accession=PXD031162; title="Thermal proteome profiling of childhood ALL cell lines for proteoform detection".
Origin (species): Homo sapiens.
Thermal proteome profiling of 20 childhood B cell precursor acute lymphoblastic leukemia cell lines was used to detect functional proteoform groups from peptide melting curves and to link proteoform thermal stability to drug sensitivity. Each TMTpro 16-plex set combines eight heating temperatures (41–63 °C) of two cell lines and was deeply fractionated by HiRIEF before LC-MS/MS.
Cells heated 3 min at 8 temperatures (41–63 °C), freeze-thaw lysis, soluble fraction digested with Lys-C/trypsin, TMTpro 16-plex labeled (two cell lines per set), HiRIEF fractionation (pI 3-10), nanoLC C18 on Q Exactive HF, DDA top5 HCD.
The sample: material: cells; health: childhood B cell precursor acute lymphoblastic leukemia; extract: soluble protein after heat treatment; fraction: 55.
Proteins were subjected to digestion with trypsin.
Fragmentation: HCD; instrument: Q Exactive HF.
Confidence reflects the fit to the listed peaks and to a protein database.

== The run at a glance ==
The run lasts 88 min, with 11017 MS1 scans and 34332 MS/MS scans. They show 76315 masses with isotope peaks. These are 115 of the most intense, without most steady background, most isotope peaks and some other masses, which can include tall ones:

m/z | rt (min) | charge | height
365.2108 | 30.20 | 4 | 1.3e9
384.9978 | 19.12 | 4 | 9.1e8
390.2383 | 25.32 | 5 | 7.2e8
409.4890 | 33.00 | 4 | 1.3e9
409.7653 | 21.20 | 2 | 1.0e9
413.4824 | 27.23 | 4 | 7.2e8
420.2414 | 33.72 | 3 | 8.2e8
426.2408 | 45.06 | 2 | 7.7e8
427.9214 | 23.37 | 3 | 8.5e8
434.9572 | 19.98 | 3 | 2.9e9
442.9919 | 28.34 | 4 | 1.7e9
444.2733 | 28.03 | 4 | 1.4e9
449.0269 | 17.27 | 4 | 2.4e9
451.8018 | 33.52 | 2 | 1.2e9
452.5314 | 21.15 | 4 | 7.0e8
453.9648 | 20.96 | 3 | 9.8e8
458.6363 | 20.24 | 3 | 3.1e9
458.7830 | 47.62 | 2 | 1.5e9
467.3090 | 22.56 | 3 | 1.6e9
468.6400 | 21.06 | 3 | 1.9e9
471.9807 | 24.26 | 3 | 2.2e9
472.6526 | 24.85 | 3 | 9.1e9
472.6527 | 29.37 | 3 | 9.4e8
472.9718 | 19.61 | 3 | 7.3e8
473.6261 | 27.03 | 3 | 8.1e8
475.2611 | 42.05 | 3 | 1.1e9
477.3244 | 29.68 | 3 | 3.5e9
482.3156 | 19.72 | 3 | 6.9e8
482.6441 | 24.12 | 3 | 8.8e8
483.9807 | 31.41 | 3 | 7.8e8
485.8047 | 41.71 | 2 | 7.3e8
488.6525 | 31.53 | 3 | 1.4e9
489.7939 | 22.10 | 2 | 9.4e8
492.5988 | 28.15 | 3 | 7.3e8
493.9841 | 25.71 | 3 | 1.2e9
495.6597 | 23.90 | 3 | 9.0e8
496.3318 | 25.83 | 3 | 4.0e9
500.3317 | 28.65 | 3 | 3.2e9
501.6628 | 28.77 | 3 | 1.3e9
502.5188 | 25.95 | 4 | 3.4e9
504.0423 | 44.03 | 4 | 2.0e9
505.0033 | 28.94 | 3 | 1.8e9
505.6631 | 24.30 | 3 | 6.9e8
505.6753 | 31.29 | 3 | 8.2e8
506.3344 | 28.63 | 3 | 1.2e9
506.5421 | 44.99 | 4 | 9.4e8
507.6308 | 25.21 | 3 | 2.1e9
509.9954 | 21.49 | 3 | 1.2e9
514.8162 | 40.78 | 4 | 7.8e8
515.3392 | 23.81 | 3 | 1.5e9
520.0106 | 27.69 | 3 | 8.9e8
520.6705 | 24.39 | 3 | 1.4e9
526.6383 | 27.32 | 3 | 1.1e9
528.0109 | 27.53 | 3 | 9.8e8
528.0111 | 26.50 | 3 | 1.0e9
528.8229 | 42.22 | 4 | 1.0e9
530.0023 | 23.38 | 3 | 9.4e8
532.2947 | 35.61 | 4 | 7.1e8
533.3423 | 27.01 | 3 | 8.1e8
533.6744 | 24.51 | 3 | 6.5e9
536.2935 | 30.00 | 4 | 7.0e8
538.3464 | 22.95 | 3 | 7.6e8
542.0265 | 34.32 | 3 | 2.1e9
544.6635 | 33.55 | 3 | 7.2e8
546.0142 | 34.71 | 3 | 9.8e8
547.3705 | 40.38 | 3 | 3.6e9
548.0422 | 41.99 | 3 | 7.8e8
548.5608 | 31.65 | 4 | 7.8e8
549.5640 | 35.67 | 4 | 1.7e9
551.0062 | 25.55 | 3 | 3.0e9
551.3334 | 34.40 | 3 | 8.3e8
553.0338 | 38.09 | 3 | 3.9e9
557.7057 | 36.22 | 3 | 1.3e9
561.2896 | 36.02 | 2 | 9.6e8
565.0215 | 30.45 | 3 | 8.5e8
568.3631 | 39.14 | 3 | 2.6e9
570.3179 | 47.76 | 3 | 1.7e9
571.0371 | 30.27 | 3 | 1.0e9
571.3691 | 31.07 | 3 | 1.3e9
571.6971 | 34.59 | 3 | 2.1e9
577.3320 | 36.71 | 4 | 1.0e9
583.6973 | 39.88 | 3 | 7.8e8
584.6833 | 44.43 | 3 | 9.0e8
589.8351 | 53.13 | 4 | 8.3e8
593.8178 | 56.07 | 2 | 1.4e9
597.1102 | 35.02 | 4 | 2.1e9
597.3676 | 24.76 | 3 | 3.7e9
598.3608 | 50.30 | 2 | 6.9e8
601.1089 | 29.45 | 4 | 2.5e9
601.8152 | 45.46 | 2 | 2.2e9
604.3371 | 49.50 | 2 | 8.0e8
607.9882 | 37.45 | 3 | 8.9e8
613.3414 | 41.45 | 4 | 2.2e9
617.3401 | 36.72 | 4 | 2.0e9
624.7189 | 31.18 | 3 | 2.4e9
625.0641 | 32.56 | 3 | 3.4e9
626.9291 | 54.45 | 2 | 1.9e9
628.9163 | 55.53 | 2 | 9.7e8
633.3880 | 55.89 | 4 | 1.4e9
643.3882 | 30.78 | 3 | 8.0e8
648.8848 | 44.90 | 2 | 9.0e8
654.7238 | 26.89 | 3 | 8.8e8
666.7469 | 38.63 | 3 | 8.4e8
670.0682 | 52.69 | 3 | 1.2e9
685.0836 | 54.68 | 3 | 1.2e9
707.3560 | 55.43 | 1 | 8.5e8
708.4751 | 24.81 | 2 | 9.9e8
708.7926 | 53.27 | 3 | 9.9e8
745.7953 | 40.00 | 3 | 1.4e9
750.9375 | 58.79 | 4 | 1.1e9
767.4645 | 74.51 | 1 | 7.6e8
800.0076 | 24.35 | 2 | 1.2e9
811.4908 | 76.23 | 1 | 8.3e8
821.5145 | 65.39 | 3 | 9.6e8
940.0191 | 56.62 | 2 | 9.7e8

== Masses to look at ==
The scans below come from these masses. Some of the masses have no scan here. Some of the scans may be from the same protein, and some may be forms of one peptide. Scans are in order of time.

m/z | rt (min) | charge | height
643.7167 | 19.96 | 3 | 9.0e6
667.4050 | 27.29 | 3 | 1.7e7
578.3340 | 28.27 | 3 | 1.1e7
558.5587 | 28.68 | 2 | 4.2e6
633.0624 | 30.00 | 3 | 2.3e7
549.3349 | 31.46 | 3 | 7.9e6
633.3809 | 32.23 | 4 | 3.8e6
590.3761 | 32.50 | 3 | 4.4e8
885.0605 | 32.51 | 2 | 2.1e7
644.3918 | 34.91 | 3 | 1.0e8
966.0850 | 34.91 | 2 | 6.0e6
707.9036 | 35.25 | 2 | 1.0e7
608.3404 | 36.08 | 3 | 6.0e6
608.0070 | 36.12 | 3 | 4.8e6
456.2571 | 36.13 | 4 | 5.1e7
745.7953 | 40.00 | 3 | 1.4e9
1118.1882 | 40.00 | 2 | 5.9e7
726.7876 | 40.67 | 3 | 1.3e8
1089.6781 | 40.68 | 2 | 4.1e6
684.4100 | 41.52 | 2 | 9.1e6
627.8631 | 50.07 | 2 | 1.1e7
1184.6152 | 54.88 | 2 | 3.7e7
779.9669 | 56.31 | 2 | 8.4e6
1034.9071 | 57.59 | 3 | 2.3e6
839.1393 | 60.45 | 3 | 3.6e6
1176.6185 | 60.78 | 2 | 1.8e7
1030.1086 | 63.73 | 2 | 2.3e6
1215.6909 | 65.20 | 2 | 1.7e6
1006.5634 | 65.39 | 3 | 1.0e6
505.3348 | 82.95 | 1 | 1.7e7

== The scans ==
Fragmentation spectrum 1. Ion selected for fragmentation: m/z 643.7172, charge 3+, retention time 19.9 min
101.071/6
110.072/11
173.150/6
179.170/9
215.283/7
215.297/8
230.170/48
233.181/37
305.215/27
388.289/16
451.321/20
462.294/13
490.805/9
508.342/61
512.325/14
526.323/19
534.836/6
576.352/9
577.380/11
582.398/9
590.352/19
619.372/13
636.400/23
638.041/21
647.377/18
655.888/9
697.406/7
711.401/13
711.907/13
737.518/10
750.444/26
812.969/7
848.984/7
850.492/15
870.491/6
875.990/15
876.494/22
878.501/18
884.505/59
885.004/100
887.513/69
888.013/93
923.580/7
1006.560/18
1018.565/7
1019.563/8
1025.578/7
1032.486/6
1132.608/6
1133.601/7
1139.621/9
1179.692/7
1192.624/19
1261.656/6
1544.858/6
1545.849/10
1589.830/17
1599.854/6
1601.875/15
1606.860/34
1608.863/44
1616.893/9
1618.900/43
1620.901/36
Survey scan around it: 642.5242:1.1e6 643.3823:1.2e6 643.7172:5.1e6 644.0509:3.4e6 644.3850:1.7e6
Interpretation: [TMTpro]-K[TMTpro]GEGAQNQGK[TMTpro]
Match confidence: secure
Protein: Ribosome-binding protein 1 (RRBP1, Q9P2E9)
Ion assignments:
- imm. Q, 101.071
- tag ion, 305.215
- y1, 451.321
- b3^2, 462.294
- b4^2, 490.805
- y2, 508.342
- b5^2, 526.323
- b6^2, 590.352
- y3-NH3, 619.372
- y3, 636.400
- parent-NH3^3, 638.041
- b7^2, 647.377
- b8^2, 711.401
- b8^2 isotope, 711.907
- b1, 737.518
- y4, 750.444
- y5, 878.501
- b3, 923.580
- y7, 1006.560
- b6, 1179.692
- y9, 1192.624

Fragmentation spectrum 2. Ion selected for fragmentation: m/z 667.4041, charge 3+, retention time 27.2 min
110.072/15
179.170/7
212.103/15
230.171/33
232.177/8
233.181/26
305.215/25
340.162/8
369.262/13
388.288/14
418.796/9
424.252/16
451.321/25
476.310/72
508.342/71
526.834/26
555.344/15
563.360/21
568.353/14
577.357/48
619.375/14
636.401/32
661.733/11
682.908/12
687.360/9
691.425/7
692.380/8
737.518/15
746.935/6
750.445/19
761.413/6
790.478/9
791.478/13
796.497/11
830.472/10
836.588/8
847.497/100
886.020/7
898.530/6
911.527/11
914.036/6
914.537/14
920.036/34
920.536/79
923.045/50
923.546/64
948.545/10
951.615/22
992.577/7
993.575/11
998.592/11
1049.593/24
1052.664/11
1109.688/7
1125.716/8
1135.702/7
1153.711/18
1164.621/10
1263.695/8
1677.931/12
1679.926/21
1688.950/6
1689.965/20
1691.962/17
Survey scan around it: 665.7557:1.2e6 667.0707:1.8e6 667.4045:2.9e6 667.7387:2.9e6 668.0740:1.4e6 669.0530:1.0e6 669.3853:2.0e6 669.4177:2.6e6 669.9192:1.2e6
Interpretation: [TMTpro]-K[TMTpro]VDTTPNQGK[TMTpro]
Match confidence: secure
Protein: Ribosome-binding protein 1 (RRBP1, Q9P2E9)
Ion assignments:
- int(PN), 212.103
- tag ion, 305.215
- int(PNQ), 340.162
- b1^2, 369.262
- b2^2, 418.796
- y5^2, 424.252
- y1, 451.321
- b3^2, 476.310
- y2, 508.342
- b4^2, 526.834
- b5-H2O^2, 568.353
- b5^2, 577.357
- y3-NH3, 619.375
- y3, 636.401
- parent-NH3^3, 661.733
- b7^2, 682.908
- b1, 737.518
- b8^2, 746.935
- y4, 750.445
- y5-NH3, 830.472
- b2, 836.588
- y5, 847.497
- y6, 948.545
- b3, 951.615
- y7, 1049.593
- b4, 1052.664
- a5, 1125.716
- b5-H2O, 1135.702
- b5, 1153.711
- y8, 1164.621
- y9, 1263.695

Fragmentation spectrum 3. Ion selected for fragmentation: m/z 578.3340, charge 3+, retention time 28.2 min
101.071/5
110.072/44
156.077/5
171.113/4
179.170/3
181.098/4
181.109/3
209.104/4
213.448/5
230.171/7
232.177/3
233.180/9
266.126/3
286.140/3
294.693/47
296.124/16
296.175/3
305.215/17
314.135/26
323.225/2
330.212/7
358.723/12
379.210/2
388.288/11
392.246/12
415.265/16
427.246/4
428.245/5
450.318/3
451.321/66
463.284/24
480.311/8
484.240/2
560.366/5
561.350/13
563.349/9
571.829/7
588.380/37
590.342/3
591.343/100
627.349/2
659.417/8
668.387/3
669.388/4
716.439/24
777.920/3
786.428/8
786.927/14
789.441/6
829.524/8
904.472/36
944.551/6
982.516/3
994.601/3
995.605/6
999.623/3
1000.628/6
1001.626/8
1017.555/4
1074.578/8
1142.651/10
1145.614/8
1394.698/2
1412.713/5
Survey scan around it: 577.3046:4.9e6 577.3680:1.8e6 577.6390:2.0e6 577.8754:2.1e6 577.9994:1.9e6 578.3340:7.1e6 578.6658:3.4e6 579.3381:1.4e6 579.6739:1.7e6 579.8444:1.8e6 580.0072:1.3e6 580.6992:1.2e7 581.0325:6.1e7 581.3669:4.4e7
Interpretation: [TMTpro]-SAQPTDLGAHK[TMTpro]
Match confidence: secure
Protein: Interferon regulatory factor 2-binding protein 2 (IRF2BP2, Q7Z5L9)
Ion assignments:
- imm. Q, 101.071
- imm. H, 110.072
- int(LG), 171.113
- int(AH-CO), 181.109
- int(AH), 209.104
- int(GAH), 266.126
- int(DLG), 286.140
- y2^2, 294.693
- int(PTD-H2O), 296.124
- tag ion, 305.215
- int(PTD), 314.135
- y3^2, 330.212
- y4^2, 358.723
- int(LGAH), 379.210
- b1, 392.246
- y5^2, 415.265
- y1, 451.321
- b2, 463.284
- int(PTDLG), 484.240
- a3, 563.349
- y8^2, 571.829
- y2, 588.380
- b3, 591.343
- y9-NH3^2, 627.349
- y3, 659.417
- y4, 716.439
- b5, 789.441
- y5, 829.524
- b6, 904.472
- y6, 944.551
- b7, 1017.555
- b8, 1074.578
- y8, 1142.651
- b9, 1145.614

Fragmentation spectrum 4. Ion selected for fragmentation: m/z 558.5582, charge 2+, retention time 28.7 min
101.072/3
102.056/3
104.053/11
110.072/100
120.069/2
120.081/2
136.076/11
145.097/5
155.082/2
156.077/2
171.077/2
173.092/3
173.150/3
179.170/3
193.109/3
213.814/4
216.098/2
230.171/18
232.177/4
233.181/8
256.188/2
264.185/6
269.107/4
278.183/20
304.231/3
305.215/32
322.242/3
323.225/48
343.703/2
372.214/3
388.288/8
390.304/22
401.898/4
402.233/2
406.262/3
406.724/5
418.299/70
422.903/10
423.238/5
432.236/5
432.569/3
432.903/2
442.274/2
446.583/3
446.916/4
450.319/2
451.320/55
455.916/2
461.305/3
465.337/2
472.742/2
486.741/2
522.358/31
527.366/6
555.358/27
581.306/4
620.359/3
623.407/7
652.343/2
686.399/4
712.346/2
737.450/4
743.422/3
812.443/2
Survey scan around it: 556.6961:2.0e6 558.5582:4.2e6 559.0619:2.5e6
Interpretation: not identified

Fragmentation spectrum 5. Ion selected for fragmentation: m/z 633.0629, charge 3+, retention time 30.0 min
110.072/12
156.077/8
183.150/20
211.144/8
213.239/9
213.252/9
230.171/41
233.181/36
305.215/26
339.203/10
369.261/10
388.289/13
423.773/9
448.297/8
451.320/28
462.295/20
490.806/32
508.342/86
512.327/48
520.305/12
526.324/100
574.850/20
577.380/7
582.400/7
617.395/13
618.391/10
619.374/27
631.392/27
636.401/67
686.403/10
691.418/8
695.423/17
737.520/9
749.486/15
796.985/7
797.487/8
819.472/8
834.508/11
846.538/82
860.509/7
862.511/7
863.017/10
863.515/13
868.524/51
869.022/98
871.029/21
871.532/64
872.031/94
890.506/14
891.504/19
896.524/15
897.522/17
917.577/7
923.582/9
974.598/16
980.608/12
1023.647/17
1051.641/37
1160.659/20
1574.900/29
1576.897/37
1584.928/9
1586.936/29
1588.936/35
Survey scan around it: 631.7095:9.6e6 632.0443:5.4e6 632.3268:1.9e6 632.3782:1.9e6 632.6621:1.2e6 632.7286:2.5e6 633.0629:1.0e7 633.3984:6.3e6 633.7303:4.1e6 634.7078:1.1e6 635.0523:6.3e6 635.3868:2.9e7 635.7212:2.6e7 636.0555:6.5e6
Interpretation: [TMTpro]-K[TMTpro]GEGAPIQGK[TMTpro]
Match confidence: secure
Protein: Ribosome-binding protein 1 (RRBP1, Q9P2E9)
Ion assignments:
- int(PI-CO), 183.150
- int(PI), 211.144
- tag ion, 305.215
- int(PIQ), 339.203
- b1^2, 369.261
- y5^2, 423.773
- y1, 451.320
- b3^2, 462.295
- b4^2, 490.806
- y2, 508.342
- b5^2, 526.324
- b6^2, 574.850
- y3-H2O, 618.391
- y3-NH3, 619.374
- b7^2, 631.392
- y3, 636.401
- b8^2, 695.423
- b1, 737.520
- y4, 749.486
- y5, 846.538
- y6, 917.577
- b3, 923.582
- y7, 974.598
- b4, 980.608
- a5, 1023.647
- b5, 1051.641
- y9, 1160.659

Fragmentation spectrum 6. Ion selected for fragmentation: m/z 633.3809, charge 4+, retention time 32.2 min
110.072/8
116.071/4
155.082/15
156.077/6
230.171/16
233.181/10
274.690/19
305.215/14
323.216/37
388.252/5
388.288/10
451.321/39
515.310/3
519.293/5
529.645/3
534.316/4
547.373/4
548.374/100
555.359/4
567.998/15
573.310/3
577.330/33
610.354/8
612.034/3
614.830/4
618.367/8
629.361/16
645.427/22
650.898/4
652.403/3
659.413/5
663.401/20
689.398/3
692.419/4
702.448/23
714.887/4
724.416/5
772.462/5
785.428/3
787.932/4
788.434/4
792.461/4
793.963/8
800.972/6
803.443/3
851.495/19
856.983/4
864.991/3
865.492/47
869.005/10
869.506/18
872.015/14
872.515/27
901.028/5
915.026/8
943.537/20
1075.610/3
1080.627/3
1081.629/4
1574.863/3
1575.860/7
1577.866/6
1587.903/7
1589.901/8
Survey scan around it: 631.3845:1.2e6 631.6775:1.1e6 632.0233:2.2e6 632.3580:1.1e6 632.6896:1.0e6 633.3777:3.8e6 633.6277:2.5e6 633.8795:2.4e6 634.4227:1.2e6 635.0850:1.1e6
Interpretation: [TMTpro]-RK[TMTpro]PSPE[Methyl]PEGEVGPPK[TMTpro]
Match confidence: uncertain
Also possible: [TMTpro]-RK[TMTpro]PSPEPE[Methyl]GEVGPPK[TMTpro] (outside chance)
These differ only in where the modification sits.
Protein: Interferon regulatory factor 2-binding protein 2 (IRF2BP2, Q7Z5L9), if the peptide is right
Ion assignments (top candidate):
- int(GP), 155.082
- y2^2, 274.690
- tag ion, 305.215
- y3^2, 323.216
- y1, 451.321
- b8^3, 515.310
- b9^3, 534.316
- y2, 548.374
- b10^3, 577.330
- b11^3, 610.354
- b12^3, 629.361
- y3, 645.427
- b6-NH3^2, 650.898
- b6^2, 659.413
- y4, 702.448
- b8^2, 772.462
- b9-NH3^2, 792.461
- b9^2, 800.972
- b10-NH3^2, 856.983
- b10^2, 865.492
- b11^2, 915.026
- b12^2, 943.537

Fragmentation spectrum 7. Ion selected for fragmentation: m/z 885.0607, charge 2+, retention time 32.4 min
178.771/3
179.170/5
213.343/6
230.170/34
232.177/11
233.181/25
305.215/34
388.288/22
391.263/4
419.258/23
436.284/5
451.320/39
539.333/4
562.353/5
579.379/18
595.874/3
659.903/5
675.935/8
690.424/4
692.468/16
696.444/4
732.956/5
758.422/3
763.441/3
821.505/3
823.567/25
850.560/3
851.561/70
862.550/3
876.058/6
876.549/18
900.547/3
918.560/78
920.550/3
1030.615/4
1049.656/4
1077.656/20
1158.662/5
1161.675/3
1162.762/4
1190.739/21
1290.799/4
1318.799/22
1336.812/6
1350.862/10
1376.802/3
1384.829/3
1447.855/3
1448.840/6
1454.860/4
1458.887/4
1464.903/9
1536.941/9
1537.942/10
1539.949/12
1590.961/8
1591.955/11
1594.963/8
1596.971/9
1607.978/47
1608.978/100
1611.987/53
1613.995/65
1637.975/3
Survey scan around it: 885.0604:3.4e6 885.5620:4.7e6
Interpretation: [TMTpro]-NK[TMTpro]PELQK[TMTpro]
Match confidence: secure
Protein: Protein FAM107B (FAM107B, Q9H098)
Ion assignments:
- tag ion, 305.215
- a1, 391.263
- b1, 419.258
- y1, 451.320
- b4^2, 539.333
- y2-NH3, 562.353
- y2, 579.379
- b5^2, 595.874
- b6^2, 659.903
- y6^2, 675.935
- y3, 692.468
- y4, 821.505
- a2, 823.567
- b2, 851.561
- parent-H2O^2, 876.058
- parent-NH3^2, 876.549
- y5-H2O, 900.547
- y5, 918.560
- a4, 1049.656
- b4, 1077.656
- b5, 1190.739
- a6, 1290.799
- b6, 1318.799
- y6, 1350.862

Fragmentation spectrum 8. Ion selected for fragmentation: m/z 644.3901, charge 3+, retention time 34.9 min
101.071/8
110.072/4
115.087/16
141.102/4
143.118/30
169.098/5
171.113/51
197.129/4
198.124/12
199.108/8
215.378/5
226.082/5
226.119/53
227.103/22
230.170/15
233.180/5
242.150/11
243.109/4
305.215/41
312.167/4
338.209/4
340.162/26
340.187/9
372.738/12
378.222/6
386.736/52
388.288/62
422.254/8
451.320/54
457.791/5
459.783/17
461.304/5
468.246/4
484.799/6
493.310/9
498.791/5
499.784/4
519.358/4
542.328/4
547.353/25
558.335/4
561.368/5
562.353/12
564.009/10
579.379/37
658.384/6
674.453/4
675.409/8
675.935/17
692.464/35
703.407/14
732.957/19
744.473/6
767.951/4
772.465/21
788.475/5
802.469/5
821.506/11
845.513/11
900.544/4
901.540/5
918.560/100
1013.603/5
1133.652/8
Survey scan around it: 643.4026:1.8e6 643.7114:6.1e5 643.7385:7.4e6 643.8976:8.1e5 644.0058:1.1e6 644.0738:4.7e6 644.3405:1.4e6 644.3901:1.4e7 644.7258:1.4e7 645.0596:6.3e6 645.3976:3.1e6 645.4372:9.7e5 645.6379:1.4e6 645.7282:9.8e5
Relative to scan 7, the neutral mass is about 162.04 Da heavier. The peaks in common include that scan's y1, y2, y3, y4, y5 and y6^2. Shifted by that mass: scan 7's b2 to 1013.603 (b7 here).
Interpretation: GLAPQNK[TMTpro]PELQK[TMTpro]
Match confidence: secure
Protein: Protein FAM107B (FAM107B, Q9H098)
Ion assignments:
- imm. Q, 101.071
- int(AP-CO), 141.102
- a2, 143.118
- int(AP), 169.098
- b2, 171.113
- int(PQ-CO), 198.124
- int(PE-CO), 199.108
- int(PQ), 226.119
- int(PE), 227.103
- b3, 242.150
- int(QN), 243.109
- tag ion, 305.215
- int(PQN), 340.162
- int(PEL), 340.187
- y1, 451.320
- y5^2, 459.783
- int(PELQ), 468.246
- b7-NH3^2, 498.791
- int(NK[TMTpro]-CO), 519.358
- int(NK[TMTpro]), 547.353
- y2-H2O, 561.368
- y2-NH3, 562.353
- y9^3, 564.009
- y2, 579.379
- y3-H2O, 674.453
- int(QNK[TMTpro]), 675.409
- y6^2, 675.935
- y3, 692.464
- y7^2, 732.957
- int(PQNK[TMTpro]), 772.465
- y8-NH3^2, 788.475
- y4, 821.506
- y9^2, 845.513
- y5-H2O, 900.544
- y5-NH3, 901.540
- y5, 918.560
- b7, 1013.603

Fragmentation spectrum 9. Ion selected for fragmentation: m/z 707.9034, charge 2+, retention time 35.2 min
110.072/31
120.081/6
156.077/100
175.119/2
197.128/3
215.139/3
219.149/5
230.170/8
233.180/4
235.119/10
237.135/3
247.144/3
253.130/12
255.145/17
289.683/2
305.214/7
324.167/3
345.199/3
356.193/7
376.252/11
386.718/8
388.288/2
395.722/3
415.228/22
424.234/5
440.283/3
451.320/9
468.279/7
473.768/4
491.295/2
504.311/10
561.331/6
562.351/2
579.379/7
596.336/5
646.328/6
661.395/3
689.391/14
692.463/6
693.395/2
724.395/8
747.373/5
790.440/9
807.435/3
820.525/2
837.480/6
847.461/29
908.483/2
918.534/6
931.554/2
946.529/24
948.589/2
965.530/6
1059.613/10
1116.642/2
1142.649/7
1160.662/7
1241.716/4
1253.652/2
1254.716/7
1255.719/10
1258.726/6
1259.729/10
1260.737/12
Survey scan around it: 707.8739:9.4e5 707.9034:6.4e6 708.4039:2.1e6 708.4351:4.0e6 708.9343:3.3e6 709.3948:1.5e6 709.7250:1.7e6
Interpretation: [TMTpro]-AQGQTGVLTVH
Match confidence: secure
Protein: Lysine-specific demethylase 4A (KDM4A, O75164)
Ion assignments:
- imm. H, 110.072
- y1, 156.077
- int(LT-H2O), 197.128
- int(LT), 215.139
- y2-H2O, 237.135
- y2, 255.145
- tag ion, 305.214
- y3, 356.193
- b1, 376.252
- b2, 504.311
- b3, 561.331
- a4, 661.395
- b4, 689.391
- b5, 790.440
- b6, 847.461
- a7, 918.534
- b7, 946.529
- b8, 1059.613
- b9-H2O, 1142.649
- b9, 1160.662
- b10-H2O, 1241.716
- b10, 1259.729
- b10 isotope, 1260.737

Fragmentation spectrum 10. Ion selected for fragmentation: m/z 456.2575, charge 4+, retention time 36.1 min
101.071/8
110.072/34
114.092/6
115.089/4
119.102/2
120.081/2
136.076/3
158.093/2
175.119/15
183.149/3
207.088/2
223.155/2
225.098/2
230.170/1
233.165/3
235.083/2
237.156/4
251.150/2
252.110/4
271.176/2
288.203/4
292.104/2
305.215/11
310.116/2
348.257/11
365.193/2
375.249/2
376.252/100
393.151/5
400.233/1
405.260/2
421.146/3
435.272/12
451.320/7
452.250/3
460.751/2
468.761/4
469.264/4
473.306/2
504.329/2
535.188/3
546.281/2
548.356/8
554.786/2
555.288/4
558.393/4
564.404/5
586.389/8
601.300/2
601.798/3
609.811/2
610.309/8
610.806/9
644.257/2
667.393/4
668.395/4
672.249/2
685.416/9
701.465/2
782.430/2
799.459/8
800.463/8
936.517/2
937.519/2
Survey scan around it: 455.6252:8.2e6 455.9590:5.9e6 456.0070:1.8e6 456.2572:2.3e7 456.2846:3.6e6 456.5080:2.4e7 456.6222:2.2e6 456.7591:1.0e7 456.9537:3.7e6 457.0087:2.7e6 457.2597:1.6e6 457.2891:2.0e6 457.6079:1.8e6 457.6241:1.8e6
Interpretation: [TMTpro]-APLQGDHNHLFIR
Match confidence: secure
Protein: RNA polymerase-associated protein LEO1 (LEO1, Q8WVC0)
Ion assignments:
- imm. Q, 101.071
- imm. H, 110.072
- imm. F, 120.081
- y1-NH3, 158.093
- y1, 175.119
- int(HL-CO), 223.155
- int(HL), 251.150
- int(HN), 252.110
- y2-NH3, 271.176
- y2, 288.203
- tag ion, 305.215
- int(GDH), 310.116
- a1, 348.257
- int(NHL), 365.193
- b1, 376.252
- y6^2, 400.233
- y3, 435.272
- y7^2, 468.761
- y7^2 isotope, 469.264
- b2, 473.306
- y4, 548.356
- y9^2, 554.786
- a3, 558.393
- b3, 586.389
- y10-H2O^2, 609.811
- y5-NH3, 668.395
- y5, 685.416
- y6-NH3, 782.430
- y6, 799.459
- y6 isotope, 800.463
- y7, 936.517

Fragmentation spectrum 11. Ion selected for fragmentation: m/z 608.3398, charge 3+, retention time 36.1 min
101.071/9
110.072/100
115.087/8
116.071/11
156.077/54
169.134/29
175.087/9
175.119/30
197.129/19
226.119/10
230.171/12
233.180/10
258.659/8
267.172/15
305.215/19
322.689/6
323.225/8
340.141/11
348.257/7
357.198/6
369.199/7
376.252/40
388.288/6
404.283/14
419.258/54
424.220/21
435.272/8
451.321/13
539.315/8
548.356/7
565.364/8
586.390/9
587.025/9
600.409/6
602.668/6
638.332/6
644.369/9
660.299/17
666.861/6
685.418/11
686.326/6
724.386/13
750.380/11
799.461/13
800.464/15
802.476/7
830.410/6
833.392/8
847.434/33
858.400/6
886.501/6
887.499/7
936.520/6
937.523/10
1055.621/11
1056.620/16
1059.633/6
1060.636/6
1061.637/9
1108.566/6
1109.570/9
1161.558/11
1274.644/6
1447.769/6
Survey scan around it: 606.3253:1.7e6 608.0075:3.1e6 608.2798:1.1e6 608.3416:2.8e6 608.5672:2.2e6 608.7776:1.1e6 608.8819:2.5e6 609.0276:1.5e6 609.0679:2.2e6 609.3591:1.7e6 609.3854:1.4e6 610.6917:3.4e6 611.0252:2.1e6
Interpretation: [TMTpro]-APLQGDHNHLFIR via the M+1 peak
Match confidence: probable
Protein: RNA polymerase-associated protein LEO1 (LEO1, Q8WVC0)
Ion assignments:
- imm. Q, 101.071
- imm. H, 110.072
- y1, 175.119
- tag ion, 305.215
- a1, 348.257
- b1, 376.252
- y3, 435.272
- y4, 548.356
- b3, 586.390
- y5, 685.418
- y6, 799.461
- y6 isotope, 800.464
- b6, 886.501
- b6 isotope, 887.499
- y7, 936.520
- y7 isotope, 937.523
- y9, 1108.566
- y9 isotope, 1109.570

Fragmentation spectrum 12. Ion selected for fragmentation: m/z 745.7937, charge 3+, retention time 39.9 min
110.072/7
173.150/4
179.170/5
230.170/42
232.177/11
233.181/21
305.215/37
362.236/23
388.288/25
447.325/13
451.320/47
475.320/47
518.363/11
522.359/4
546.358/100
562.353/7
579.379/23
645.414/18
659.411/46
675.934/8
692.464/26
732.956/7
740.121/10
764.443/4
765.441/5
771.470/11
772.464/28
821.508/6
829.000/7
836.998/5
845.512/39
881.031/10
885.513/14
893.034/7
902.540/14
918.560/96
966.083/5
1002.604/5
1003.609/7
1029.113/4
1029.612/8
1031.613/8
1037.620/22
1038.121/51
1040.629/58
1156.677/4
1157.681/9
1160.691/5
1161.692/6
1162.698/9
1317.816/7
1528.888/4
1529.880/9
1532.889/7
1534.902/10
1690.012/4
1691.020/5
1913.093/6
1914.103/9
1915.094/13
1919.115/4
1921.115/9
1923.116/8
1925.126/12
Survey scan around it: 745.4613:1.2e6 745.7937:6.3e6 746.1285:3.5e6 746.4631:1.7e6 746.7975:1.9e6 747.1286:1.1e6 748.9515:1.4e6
Relative to scan 8, the neutral mass is about 304.21 Da heavier. Recurring here: that scan's y1, y2, y3, y4, y5, y6^2, y7^2 and y9^2. Moved by the same mass: scan 8's b2 to 475.320, b3 to 546.358, b7 to 1317.816.
Interpretation: [TMTpro]-GLAPQNK[TMTpro]PELQK[TMTpro]
Match confidence: secure
Protein: Protein FAM107B (FAM107B, Q9H098)
Ion assignments:
- tag ion, 305.215
- b1, 362.236
- a2, 447.325
- y1, 451.320
- b2, 475.320
- a3, 518.363
- b3, 546.358
- y2-NH3, 562.353
- y2, 579.379
- b7^2, 659.411
- y6^2, 675.934
- y3, 692.464
- y7^2, 732.956
- parent-NH3^3, 740.121
- b5, 771.470
- b9^2, 772.464
- y4, 821.508
- b10^2, 829.000
- y9-NH3^2, 836.998
- y9^2, 845.512
- y10^2, 881.031
- b6, 885.513
- b11^2, 893.034
- y5, 918.560
- b7, 1317.816
- y9, 1690.012
- y9 isotope, 1691.020

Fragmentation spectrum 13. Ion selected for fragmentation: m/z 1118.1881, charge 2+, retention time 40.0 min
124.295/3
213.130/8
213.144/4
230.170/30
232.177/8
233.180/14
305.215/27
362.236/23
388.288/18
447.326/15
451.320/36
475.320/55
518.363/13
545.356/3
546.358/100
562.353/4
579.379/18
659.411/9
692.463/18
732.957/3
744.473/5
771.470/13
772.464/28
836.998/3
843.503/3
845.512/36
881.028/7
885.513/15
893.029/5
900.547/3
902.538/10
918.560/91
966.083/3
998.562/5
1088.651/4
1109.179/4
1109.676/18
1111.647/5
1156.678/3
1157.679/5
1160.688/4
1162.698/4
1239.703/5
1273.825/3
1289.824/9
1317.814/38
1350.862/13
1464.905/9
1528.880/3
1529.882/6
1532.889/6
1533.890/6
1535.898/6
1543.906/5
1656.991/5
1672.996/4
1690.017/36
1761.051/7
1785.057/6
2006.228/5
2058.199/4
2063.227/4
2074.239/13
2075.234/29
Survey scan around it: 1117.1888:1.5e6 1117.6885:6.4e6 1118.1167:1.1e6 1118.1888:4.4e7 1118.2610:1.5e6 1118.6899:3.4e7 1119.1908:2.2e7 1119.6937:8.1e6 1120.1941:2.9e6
Same neutral mass as scan 12, in a different charge state and at about the same time. The peaks in common include that scan's y1, y2, y3, y5, y7^2, y9, y9^2 and y10^2.
Interpretation: [TMTpro]-GLAPQNK[TMTpro]PELQK[TMTpro]
Match confidence: secure
Protein: Protein FAM107B (FAM107B, Q9H098)
Ion assignments:
- tag ion, 305.215
- b1, 362.236
- a2, 447.326
- y1, 451.320
- b2, 475.320
- a3, 518.363
- b3, 546.358
- y2-NH3, 562.353
- y2, 579.379
- b7^2, 659.411
- y3, 692.463
- y7^2, 732.957
- b5, 771.470
- b9^2, 772.464
- y9-NH3^2, 836.998
- y9^2, 845.512
- y10^2, 881.028
- b6, 885.513
- b11^2, 893.029
- y5-H2O, 900.547
- y5, 918.560
- int(PQNK[TMTpro]PE), 998.562
- parent-H2O^2, 1109.179
- parent-NH3^2, 1109.676
- a7, 1289.824
- b7, 1317.814
- y6, 1350.862
- y7, 1464.905
- b9, 1543.906
- b10, 1656.991
- y9-NH3, 1672.996
- y9, 1690.017
- y10, 1761.051
- b11, 1785.057

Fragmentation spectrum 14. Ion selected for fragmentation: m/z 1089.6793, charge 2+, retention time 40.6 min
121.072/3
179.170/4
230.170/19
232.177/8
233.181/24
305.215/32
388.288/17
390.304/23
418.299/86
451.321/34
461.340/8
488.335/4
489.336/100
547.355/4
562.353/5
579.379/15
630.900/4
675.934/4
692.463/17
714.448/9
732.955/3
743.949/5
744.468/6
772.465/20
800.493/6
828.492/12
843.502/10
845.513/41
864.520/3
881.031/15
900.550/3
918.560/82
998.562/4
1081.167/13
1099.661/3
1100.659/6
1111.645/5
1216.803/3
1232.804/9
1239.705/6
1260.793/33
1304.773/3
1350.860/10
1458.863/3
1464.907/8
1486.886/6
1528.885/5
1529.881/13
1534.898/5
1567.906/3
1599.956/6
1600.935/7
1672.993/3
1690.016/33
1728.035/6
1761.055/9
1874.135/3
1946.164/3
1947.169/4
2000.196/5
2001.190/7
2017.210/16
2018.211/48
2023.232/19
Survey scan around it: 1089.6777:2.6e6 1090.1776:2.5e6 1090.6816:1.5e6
Compared with scan 12, the neutral mass is about 57.02 Da lighter. Recurring here: scan 12's y2, y3, y5, y6^2, y7^2, y9, y9^2 and y10^2. Shifted by that mass: that scan's b2 to 418.299 (b1 here), b3 to 489.336 (b2 here), b5 to 714.448 (b4 here), b6 to 828.492 (b5 here), b7 to 1260.793 (b6 here).
Interpretation: [TMTpro]-LAPQNK[TMTpro]PELQK[TMTpro]
Match confidence: secure
Protein: Protein FAM107B (FAM107B, Q9H098)
Ion assignments:
- tag ion, 305.215
- a1, 390.304
- b1, 418.299
- y1, 451.321
- a2, 461.340
- b2, 489.336
- int(NK[TMTpro]), 547.355
- y2-NH3, 562.353
- y2, 579.379
- b6^2, 630.900
- y6^2, 675.934
- y3, 692.463
- b4, 714.448
- y7^2, 732.955
- b8^2, 743.949
- int(PQNK[TMTpro]), 772.465
- b9^2, 800.493
- b5, 828.492
- y9^2, 845.513
- b10^2, 864.520
- y10^2, 881.031
- y5-H2O, 900.550
- y5, 918.560
- int(PQNK[TMTpro]PE), 998.562
- parent-NH3^2, 1081.167
- a6, 1232.804
- b6, 1260.793
- y6, 1350.860
- y7, 1464.907
- b8, 1486.886
- y9-NH3, 1672.993
- y9, 1690.016
- b10, 1728.035
- y10, 1761.055

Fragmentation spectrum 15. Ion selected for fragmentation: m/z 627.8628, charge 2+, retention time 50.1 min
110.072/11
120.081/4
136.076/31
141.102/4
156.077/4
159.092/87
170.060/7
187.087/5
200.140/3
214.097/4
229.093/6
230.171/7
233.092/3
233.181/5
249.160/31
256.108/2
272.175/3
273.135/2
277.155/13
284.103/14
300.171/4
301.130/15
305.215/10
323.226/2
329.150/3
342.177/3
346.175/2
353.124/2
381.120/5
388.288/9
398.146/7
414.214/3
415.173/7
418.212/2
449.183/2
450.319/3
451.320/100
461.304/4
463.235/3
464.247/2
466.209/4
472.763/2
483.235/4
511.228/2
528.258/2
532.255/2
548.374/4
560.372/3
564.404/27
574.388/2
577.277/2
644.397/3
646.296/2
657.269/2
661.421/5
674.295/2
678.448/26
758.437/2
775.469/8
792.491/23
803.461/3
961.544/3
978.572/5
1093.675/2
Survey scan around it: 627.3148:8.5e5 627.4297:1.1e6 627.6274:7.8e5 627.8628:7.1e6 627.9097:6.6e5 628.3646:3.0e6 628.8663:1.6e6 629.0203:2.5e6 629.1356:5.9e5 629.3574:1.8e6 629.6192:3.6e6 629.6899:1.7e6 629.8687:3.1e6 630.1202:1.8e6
Interpretation: YLWNNIK[TMTpro]
Match confidence: secure
Protein: Calpain small subunit 1 (CAPNS1, P04632) (or a close relative)
Ion assignments:
- imm. Y, 136.076
- imm. W, 159.092
- int(NN), 229.093
- a2, 249.160
- int(LW-CO), 272.175
- int(WN-CO), 273.135
- b2, 277.155
- int(LW), 300.171
- int(WN), 301.130
- tag ion, 305.215
- int(NNI), 342.177
- int(LWN), 414.214
- int(WNN), 415.173
- y1, 451.320
- b3, 463.235
- int(LWNN), 528.258
- y2, 564.404
- b4, 577.277
- y3-NH3, 661.421
- b5-NH3, 674.295
- y3, 678.448
- y4-NH3, 775.469
- y4, 792.491
- y5-NH3, 961.544
- y5, 978.572

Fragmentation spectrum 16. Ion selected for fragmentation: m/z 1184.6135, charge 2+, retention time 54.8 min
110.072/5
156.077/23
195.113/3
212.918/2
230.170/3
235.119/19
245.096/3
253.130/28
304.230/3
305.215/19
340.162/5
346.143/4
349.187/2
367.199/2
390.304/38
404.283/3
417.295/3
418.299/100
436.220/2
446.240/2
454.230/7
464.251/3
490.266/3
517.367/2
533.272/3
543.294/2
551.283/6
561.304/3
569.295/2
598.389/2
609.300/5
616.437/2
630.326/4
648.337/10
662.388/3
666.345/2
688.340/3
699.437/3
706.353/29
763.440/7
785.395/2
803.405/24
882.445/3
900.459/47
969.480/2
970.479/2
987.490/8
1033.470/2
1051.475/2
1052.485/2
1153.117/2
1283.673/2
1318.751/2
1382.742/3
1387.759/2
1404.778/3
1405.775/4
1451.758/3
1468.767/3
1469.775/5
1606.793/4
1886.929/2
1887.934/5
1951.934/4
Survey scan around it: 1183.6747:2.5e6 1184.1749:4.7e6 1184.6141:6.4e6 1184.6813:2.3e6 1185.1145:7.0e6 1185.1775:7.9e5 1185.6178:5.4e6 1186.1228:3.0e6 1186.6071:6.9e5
Interpretation: [TMTpro]-IPM[Oxidation]TPTSSFVSPPPPTASPH
Match confidence: secure
Protein: Interferon regulatory factor 2-binding protein 2 (IRF2BP2, Q7Z5L9)
Ion assignments:
- imm. H, 110.072
- y1, 156.077
- int(PP), 195.113
- y2-H2O, 235.119
- int(PM[Oxidation]), 245.096
- y2, 253.130
- tag ion, 305.215
- y3, 340.162
- int(PM[Oxidation]T), 346.143
- int(PPTA), 367.199
- a1, 390.304
- b1, 418.299
- int(PPTAS), 454.230
- int(PPPTA), 464.251
- int(PPPPT), 490.266
- int(PPPTAS), 551.283
- int(PPPPTA), 561.304
- b3-CH4SO, 598.389
- y6, 609.300
- b3, 662.388
- y7-H2O, 688.340
- b4-CH4SO, 699.437
- y7, 706.353
- b4, 763.440
- y8-H2O, 785.395
- y8, 803.405
- y9-H2O, 882.445
- y9, 900.459
- y10-H2O, 969.480
- y10, 987.490
- b11-CH4SO, 1404.778
- b11-CH4SO isotope, 1405.775
- b11, 1468.767
- b11 isotope, 1469.775
- y19-CH4SO, 1886.929

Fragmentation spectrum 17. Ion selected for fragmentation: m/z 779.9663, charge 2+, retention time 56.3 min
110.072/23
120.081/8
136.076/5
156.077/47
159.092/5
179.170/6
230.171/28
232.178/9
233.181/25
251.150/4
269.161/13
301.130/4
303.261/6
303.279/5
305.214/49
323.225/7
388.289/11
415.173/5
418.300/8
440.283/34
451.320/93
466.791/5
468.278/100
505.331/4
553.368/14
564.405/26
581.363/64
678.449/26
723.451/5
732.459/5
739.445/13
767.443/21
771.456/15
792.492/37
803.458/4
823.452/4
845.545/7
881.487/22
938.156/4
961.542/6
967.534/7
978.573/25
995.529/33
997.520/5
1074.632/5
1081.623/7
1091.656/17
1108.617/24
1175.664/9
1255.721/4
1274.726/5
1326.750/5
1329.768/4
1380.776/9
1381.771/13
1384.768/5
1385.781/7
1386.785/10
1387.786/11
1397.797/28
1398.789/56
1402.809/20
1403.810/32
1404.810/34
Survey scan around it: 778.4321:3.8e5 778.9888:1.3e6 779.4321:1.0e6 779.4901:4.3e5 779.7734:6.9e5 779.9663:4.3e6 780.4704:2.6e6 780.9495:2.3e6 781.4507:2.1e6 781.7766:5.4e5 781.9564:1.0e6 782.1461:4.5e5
Compared with scan 15, the neutral mass is about 304.21 Da heavier. Shared peaks include that scan's y1, y2, y3, y4 and y5. Shifted by that mass: scan 15's b2 to 581.363, b3 to 767.443, b4 to 881.487.
Interpretation: [TMTpro]-YLWNNIK[TMTpro]
Match confidence: secure
Protein: Calpain small subunit 1 (CAPNS1, P04632) (or a close relative)
Ion assignments:
- imm. Y, 136.076
- imm. W, 159.092
- int(WN), 301.130
- tag ion, 305.214
- int(WNN), 415.173
- a1, 440.283
- y1, 451.320
- b1, 468.278
- a2, 553.368
- y2, 564.405
- b2, 581.363
- y3, 678.449
- a3, 739.445
- b3, 767.443
- parent-NH3^2, 771.456
- y4, 792.492
- b4, 881.487
- y5-NH3, 961.542
- a5, 967.534
- y5, 978.573
- b5, 995.529
- y6-NH3, 1074.632
- y6, 1091.656
- b6, 1108.617

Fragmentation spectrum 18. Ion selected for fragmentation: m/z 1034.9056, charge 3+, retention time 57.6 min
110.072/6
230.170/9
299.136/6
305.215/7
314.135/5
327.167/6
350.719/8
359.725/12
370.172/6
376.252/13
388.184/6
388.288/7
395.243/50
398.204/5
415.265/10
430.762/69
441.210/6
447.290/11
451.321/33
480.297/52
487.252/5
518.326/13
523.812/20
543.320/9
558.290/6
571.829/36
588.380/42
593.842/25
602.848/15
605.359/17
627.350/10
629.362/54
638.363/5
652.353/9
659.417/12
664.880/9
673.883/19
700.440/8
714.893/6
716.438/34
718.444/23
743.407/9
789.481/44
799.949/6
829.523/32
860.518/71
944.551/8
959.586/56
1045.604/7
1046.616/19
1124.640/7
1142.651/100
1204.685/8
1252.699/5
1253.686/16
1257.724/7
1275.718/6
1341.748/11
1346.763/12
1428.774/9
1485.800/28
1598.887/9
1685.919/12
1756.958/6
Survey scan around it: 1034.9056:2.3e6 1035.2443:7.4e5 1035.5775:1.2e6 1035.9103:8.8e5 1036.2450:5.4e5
Relative to scan 3, this peptide measures about 1369.71 Da heavier. Shared peaks include scan 3's y2, y3, y4, y5, y5^2, y6, y8 and y8^2.
Interpretation: [TMTpro]-AAASLAAVSGTAAASLGSAQPTDLGAHK[TMTpro]
Match confidence: secure
Protein: Interferon regulatory factor 2-binding protein 2 (IRF2BP2, Q7Z5L9)
Ion assignments:
- imm. H, 110.072
- tag ion, 305.215
- int(PTD), 314.135
- int(QPT), 327.167
- b1, 376.252
- int(AQPT), 398.204
- y5^2, 415.265
- b2, 447.290
- y1, 451.321
- b3, 518.326
- y8^2, 571.829
- y2, 588.380
- b4, 605.359
- y9-NH3^2, 627.350
- y3, 659.417
- y11^2, 714.893
- y4, 716.438
- b5, 718.444
- y12^2, 743.407
- b6, 789.481
- y13^2, 799.949
- y5, 829.523
- b7, 860.518
- y6, 944.551
- b8, 959.586
- y7, 1045.604
- b9, 1046.616
- y8-H2O, 1124.640
- y8, 1142.651
- b11, 1204.685
- y9-H2O, 1252.699
- y9-NH3, 1253.686
- b12-H2O, 1257.724
- b12, 1275.718
- y10, 1341.748
- b13, 1346.763
- y11, 1428.774
- y12, 1485.800
- y13, 1598.887
- y14, 1685.919
- y15, 1756.958

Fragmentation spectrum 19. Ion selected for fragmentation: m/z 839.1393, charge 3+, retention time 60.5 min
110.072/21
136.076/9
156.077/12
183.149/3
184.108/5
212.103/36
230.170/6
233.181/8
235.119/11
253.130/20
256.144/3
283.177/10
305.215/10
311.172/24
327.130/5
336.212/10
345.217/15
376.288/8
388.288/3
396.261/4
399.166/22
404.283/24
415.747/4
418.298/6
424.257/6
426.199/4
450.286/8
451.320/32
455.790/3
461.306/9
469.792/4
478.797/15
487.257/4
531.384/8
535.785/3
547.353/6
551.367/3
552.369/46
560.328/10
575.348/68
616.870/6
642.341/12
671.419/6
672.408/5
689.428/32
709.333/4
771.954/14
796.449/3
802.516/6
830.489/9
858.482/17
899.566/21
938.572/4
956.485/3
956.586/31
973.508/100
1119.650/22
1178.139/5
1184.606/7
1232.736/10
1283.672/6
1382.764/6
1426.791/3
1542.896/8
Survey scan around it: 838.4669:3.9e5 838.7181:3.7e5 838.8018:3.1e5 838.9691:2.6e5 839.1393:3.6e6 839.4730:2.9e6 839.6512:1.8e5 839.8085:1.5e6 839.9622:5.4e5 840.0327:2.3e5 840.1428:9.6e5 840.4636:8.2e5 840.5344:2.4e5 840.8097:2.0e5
Interpretation: [TMTpro]-VGNPWDPNVLYGPLHTK[TMTpro]
Match confidence: secure
Protein: Alpha-aminoadipic semialdehyde dehydrogenase (ALDH7A1, P49419)
Ion assignments:
- imm. H, 110.072
- imm. Y, 136.076
- int(NP-CO), 184.108
- int(NP), 212.103
- tag ion, 305.215
- int(PNV), 311.172
- int(DPN), 327.130
- y3-H2O^2, 336.212
- y3^2, 345.217
- a1, 376.288
- int(PWD), 399.166
- b1, 404.283
- int(PNVL), 424.257
- int(DPNV), 426.199
- y5^2, 450.286
- y1, 451.320
- b2, 461.306
- y6-H2O^2, 469.792
- y6^2, 478.797
- a3, 547.353
- y2, 552.369
- y7^2, 560.328
- b3, 575.348
- y8^2, 616.870
- y3-H2O, 671.419
- b4, 672.408
- y3, 689.428
- int(PWDPNV), 709.333
- y11^2, 771.954
- y4, 802.516
- a5, 830.489
- b5, 858.482
- y5, 899.566
- y6-H2O, 938.572
- b6-NH3, 956.485
- y6, 956.586
- b6, 973.508
- y7, 1119.650
- b8, 1184.606
- y8, 1232.736
- b9, 1283.672
- y11, 1542.896

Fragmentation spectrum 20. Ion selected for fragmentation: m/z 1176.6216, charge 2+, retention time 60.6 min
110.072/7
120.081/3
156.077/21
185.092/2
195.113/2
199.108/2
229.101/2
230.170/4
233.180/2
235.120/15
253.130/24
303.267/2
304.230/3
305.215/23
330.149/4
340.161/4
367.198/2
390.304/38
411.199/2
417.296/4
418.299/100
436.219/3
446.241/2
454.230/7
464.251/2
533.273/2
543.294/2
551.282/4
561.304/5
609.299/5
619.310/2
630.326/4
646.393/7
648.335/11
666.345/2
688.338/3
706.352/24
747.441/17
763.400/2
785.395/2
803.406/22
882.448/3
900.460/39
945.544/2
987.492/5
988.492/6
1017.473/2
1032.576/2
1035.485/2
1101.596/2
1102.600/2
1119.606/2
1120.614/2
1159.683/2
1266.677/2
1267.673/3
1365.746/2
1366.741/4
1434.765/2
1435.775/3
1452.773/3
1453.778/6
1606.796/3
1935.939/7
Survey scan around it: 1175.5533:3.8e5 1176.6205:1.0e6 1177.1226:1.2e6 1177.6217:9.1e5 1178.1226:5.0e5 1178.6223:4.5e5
Compared with scan 16, this peptide measures about 15.98 Da lighter. Shared peaks include scan 16's y1, y2, y3, y6, y7, y8, y9 and y10. Moved by the same mass: scan 16's b3 to 646.393, b4 to 747.441, b11 to 1452.773.
Interpretation: [TMTpro]-IPMTPTSSFVSPPPPTASPH
Match confidence: secure
Protein: Interferon regulatory factor 2-binding protein 2 (IRF2BP2, Q7Z5L9)
Ion assignments:
- imm. H, 110.072
- imm. F, 120.081
- y1, 156.077
- int(SP), 185.092
- int(PP), 195.113
- int(TP), 199.108
- int(PM), 229.101
- y2-H2O, 235.120
- y2, 253.130
- tag ion, 305.215
- int(PMT), 330.149
- y3, 340.161
- int(PPTA), 367.198
- a1, 390.304
- y4, 411.199
- b1, 418.299
- int(PPTAS), 454.230
- int(PPPTA), 464.251
- int(PPPTAS), 551.282
- int(PPPPTA), 561.304
- y6, 609.299
- int(PTSSFV), 619.310
- b3, 646.393
- y7-H2O, 688.338
- y7, 706.352
- b4, 747.441
- y8-H2O, 785.395
- y8, 803.406
- y9-H2O, 882.448
- y9, 900.460
- b6, 945.544
- y10, 987.492
- y10 isotope, 988.492
- b7, 1032.576
- b8-H2O, 1101.596
- b8-H2O isotope, 1102.600
- b8, 1119.606
- b8 isotope, 1120.614
- b9, 1266.677
- b10, 1365.746
- b10 isotope, 1366.741
- b11-H2O, 1434.765
- b11-H2O isotope, 1435.775
- b11, 1452.773

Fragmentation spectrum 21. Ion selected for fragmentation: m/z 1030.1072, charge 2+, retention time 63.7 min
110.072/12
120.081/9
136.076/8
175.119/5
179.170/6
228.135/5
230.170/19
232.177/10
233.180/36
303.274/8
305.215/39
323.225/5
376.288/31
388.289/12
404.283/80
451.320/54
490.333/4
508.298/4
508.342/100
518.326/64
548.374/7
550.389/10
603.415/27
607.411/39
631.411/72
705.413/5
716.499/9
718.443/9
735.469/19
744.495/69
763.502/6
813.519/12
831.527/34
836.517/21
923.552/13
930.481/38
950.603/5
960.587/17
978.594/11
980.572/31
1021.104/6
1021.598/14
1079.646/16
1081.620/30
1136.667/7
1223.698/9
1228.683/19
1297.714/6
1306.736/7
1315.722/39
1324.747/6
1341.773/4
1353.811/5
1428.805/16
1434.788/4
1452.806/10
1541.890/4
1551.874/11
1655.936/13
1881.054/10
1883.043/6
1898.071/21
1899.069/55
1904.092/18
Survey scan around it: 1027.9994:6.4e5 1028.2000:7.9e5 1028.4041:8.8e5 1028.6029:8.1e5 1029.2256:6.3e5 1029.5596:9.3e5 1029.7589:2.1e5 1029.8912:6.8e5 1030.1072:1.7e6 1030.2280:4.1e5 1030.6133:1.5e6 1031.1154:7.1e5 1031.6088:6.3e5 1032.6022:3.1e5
Interpretation: [TMTpro]-VNLLSFTGSTQVGK[TMTpro]
Match confidence: secure
Protein: Alpha-aminoadipic semialdehyde dehydrogenase (ALDH7A1, P49419)
Ion assignments:
- imm. F, 120.081
- int(NL), 228.135
- tag ion, 305.215
- a1, 376.288
- b1, 404.283
- y1, 451.320
- a2, 490.333
- y2, 508.342
- b2, 518.326
- a3, 603.415
- y3, 607.411
- b3, 631.411
- a4, 716.499
- y4-NH3, 718.443
- y4, 735.469
- b4, 744.495
- b5-H2O, 813.519
- b5, 831.527
- y5, 836.517
- y6, 923.552
- a6, 950.603
- b6-H2O, 960.587
- b6, 978.594
- y7, 980.572
- parent-H2O^2, 1021.104
- parent-NH3^2, 1021.598
- b7, 1079.646
- y8, 1081.620
- b8, 1136.667
- b9, 1223.698
- y9, 1228.683
- y10-H2O, 1297.714
- b10-H2O, 1306.736
- y10, 1315.722
- b10, 1324.747
- y11, 1428.805
- b11-H2O, 1434.788
- b11, 1452.806
- y12, 1541.890
- b12, 1551.874
- y13, 1655.936

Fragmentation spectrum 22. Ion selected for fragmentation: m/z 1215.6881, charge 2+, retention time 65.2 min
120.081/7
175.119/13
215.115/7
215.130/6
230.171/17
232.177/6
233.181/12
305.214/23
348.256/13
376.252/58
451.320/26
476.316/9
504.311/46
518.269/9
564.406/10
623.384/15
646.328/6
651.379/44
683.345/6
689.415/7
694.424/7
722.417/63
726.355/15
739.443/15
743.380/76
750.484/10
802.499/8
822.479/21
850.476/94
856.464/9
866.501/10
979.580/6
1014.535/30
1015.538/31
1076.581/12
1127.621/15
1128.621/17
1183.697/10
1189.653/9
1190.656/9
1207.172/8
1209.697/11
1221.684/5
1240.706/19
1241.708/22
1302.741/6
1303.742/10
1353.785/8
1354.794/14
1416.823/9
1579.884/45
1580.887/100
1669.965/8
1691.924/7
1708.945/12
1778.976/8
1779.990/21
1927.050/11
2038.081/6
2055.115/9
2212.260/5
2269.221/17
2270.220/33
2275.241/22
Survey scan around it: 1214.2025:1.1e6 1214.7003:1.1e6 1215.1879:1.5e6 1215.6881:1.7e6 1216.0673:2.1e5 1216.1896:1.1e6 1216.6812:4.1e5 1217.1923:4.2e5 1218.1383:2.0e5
Interpretation: [TMTpro]-M[Oxidation]STLLINQPQYAWLK[TMTpro]
Match confidence: favoured
Protein: Alpha-aminoadipic semialdehyde dehydrogenase (ALDH7A1, P49419), if the peptide is right
Ion assignments:
- tag ion, 305.214
- y1, 451.320
- y2, 564.406
- b4-CH4SO, 689.415
- y3, 750.484
- b5-CH4SO, 802.499
- b5, 866.501
- b6, 979.580
- parent-CH4SO^2, 1183.697
- parent-NH3^2, 1207.172
- y7, 1209.697
- b8, 1221.684

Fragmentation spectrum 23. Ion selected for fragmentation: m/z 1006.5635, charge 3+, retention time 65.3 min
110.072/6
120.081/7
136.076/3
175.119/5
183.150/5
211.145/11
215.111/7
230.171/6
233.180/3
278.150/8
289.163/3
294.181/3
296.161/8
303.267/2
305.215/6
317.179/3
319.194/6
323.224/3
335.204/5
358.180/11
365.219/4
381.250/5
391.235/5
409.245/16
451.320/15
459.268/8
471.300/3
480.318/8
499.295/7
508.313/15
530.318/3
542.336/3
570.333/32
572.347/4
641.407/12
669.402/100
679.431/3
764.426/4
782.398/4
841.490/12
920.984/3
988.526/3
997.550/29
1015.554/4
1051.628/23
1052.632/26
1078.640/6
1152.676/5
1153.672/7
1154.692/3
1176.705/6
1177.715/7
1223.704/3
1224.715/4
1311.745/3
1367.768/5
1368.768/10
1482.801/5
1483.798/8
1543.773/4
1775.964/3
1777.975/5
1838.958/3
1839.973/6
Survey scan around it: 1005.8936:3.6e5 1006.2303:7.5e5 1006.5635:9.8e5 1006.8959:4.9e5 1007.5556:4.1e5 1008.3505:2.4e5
Interpretation: [TMTpro]-GHAVPPTLVPLM[Oxidation]N[Deamidated]GSATPLPTALGLGGR via the M+2 peak
Match confidence: probable
Protein: Interferon regulatory factor 2-binding protein 2 (IRF2BP2, Q7Z5L9)
Ion assignments:
- imm. H, 110.072
- y1, 175.119
- int(PL-CO), 183.150
- int(PL), 211.145
- int(PPT-H2O), 278.150
- y3, 289.163
- int(VPP), 294.181
- int(PPT), 296.161
- tag ion, 305.215
- b4^2, 335.204
- int(PLM[Oxidation]), 358.180
- int(AVPP), 365.219
- int(PPTL), 409.245
- y5, 459.268
- a2, 471.300
- b2, 499.295
- int(PPTLV), 508.313
- b8-H2O^2, 530.318
- a3, 542.336
- b3, 570.333
- y6, 572.347
- a4, 641.407
- b4, 669.402
- y9, 841.490
- y11, 1051.628
- y11 isotope, 1052.632
- y12, 1152.676
- y12 isotope, 1153.672
- b9, 1176.705
- b9 isotope, 1177.715
- y13, 1223.704
- y13 isotope, 1224.715
- y15, 1367.768
- y15 isotope, 1368.768
- y16, 1482.801
- y16 isotope, 1483.798
- y19-CH4SO, 1775.964
- y19, 1839.973

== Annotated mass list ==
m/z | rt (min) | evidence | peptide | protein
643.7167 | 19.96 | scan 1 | [TMTpro]-K[TMTpro]GEGAQNQGK[TMTpro] | RRBP1
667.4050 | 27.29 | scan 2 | [TMTpro]-K[TMTpro]VDTTPNQGK[TMTpro] | RRBP1
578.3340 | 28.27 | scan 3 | [TMTpro]-SAQPTDLGAHK[TMTpro] | IRF2BP2
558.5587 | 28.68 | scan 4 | unknown | -
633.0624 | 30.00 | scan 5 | [TMTpro]-K[TMTpro]GEGAPIQGK[TMTpro] | RRBP1
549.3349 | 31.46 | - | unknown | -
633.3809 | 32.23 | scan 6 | [TMTpro]-RK[TMTpro]PSPE[Methyl]PEGEVGPPK[TMTpro] (uncertain) | IRF2BP2, if the peptide is right
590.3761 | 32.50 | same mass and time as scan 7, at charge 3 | [TMTpro]-NK[TMTpro]PELQK[TMTpro] | FAM107B
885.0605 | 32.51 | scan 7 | [TMTpro]-NK[TMTpro]PELQK[TMTpro] | FAM107B
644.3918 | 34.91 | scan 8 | GLAPQNK[TMTpro]PELQK[TMTpro] | FAM107B
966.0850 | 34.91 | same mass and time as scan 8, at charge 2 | GLAPQNK[TMTpro]PELQK[TMTpro] | FAM107B
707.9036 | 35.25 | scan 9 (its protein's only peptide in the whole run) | [TMTpro]-AQGQTGVLTVH | KDM4A (rests on one peptide)
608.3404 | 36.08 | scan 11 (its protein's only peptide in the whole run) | [TMTpro]-APLQGDHNHLFIR via the M+1 peak | LEO1 (rests on one peptide)
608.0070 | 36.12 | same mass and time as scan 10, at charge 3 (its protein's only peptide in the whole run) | [TMTpro]-APLQGDHNHLFIR | LEO1 (rests on one peptide)
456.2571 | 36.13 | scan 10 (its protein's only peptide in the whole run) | [TMTpro]-APLQGDHNHLFIR | LEO1 (rests on one peptide)
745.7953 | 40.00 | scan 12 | [TMTpro]-GLAPQNK[TMTpro]PELQK[TMTpro] | FAM107B
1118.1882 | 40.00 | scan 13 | [TMTpro]-GLAPQNK[TMTpro]PELQK[TMTpro] | FAM107B
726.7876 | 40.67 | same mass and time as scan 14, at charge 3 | [TMTpro]-LAPQNK[TMTpro]PELQK[TMTpro] | FAM107B
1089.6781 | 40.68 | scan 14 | [TMTpro]-LAPQNK[TMTpro]PELQK[TMTpro] | FAM107B
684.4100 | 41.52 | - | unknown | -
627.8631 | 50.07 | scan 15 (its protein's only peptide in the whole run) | YLWNNIK[TMTpro] | CAPNS1 (or a close relative) (rests on one peptide)
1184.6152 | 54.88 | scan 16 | [TMTpro]-IPM[Oxidation]TPTSSFVSPPPPTASPH | IRF2BP2
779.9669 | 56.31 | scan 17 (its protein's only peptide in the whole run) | [TMTpro]-YLWNNIK[TMTpro] | CAPNS1 (or a close relative) (rests on one peptide)
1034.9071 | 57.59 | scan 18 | [TMTpro]-AAASLAAVSGTAAASLGSAQPTDLGAHK[TMTpro] | IRF2BP2
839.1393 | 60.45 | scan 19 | [TMTpro]-VGNPWDPNVLYGPLHTK[TMTpro] | ALDH7A1
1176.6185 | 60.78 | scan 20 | [TMTpro]-IPMTPTSSFVSPPPPTASPH | IRF2BP2
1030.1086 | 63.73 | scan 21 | [TMTpro]-VNLLSFTGSTQVGK[TMTpro] | ALDH7A1
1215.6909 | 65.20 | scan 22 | [TMTpro]-M[Oxidation]STLLINQPQYAWLK[TMTpro] (uncertain) | ALDH7A1, if the peptide is right
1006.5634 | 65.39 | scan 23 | [TMTpro]-GHAVPPTLVPLM[Oxidation]N[Deamidated]GSATPLPTALGLGGR via the M+2 peak | IRF2BP2
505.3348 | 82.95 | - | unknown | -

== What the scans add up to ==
- Scans 1, 2 and 5: 3 peptides of Ribosome-binding protein 1 (RRBP1, Q9P2E9). These scans cover residues 271-280, 321-330 and 539-548 of its 1410 residues.
- Scans 3, 16, 18, 20 and 23: 4 peptides of Interferon regulatory factor 2-binding protein 2 (IRF2BP2, Q7Z5L9). These scans cover residues 181-236 and 389-408 of its 587 residues. Scan 6 may belong here too.
- Scans 7, 8, 12, 13 and 14: 3 peptides of Protein FAM107B (FAM107B, Q9H098). These scans cover residues 44-55 of its 131 residues.
- Scans 19 and 21: 2 peptides of Alpha-aminoadipic semialdehyde dehydrogenase (ALDH7A1, P49419). These scans cover residues 267-280 and 359-375 of its 539 residues. Scan 22 may belong here too.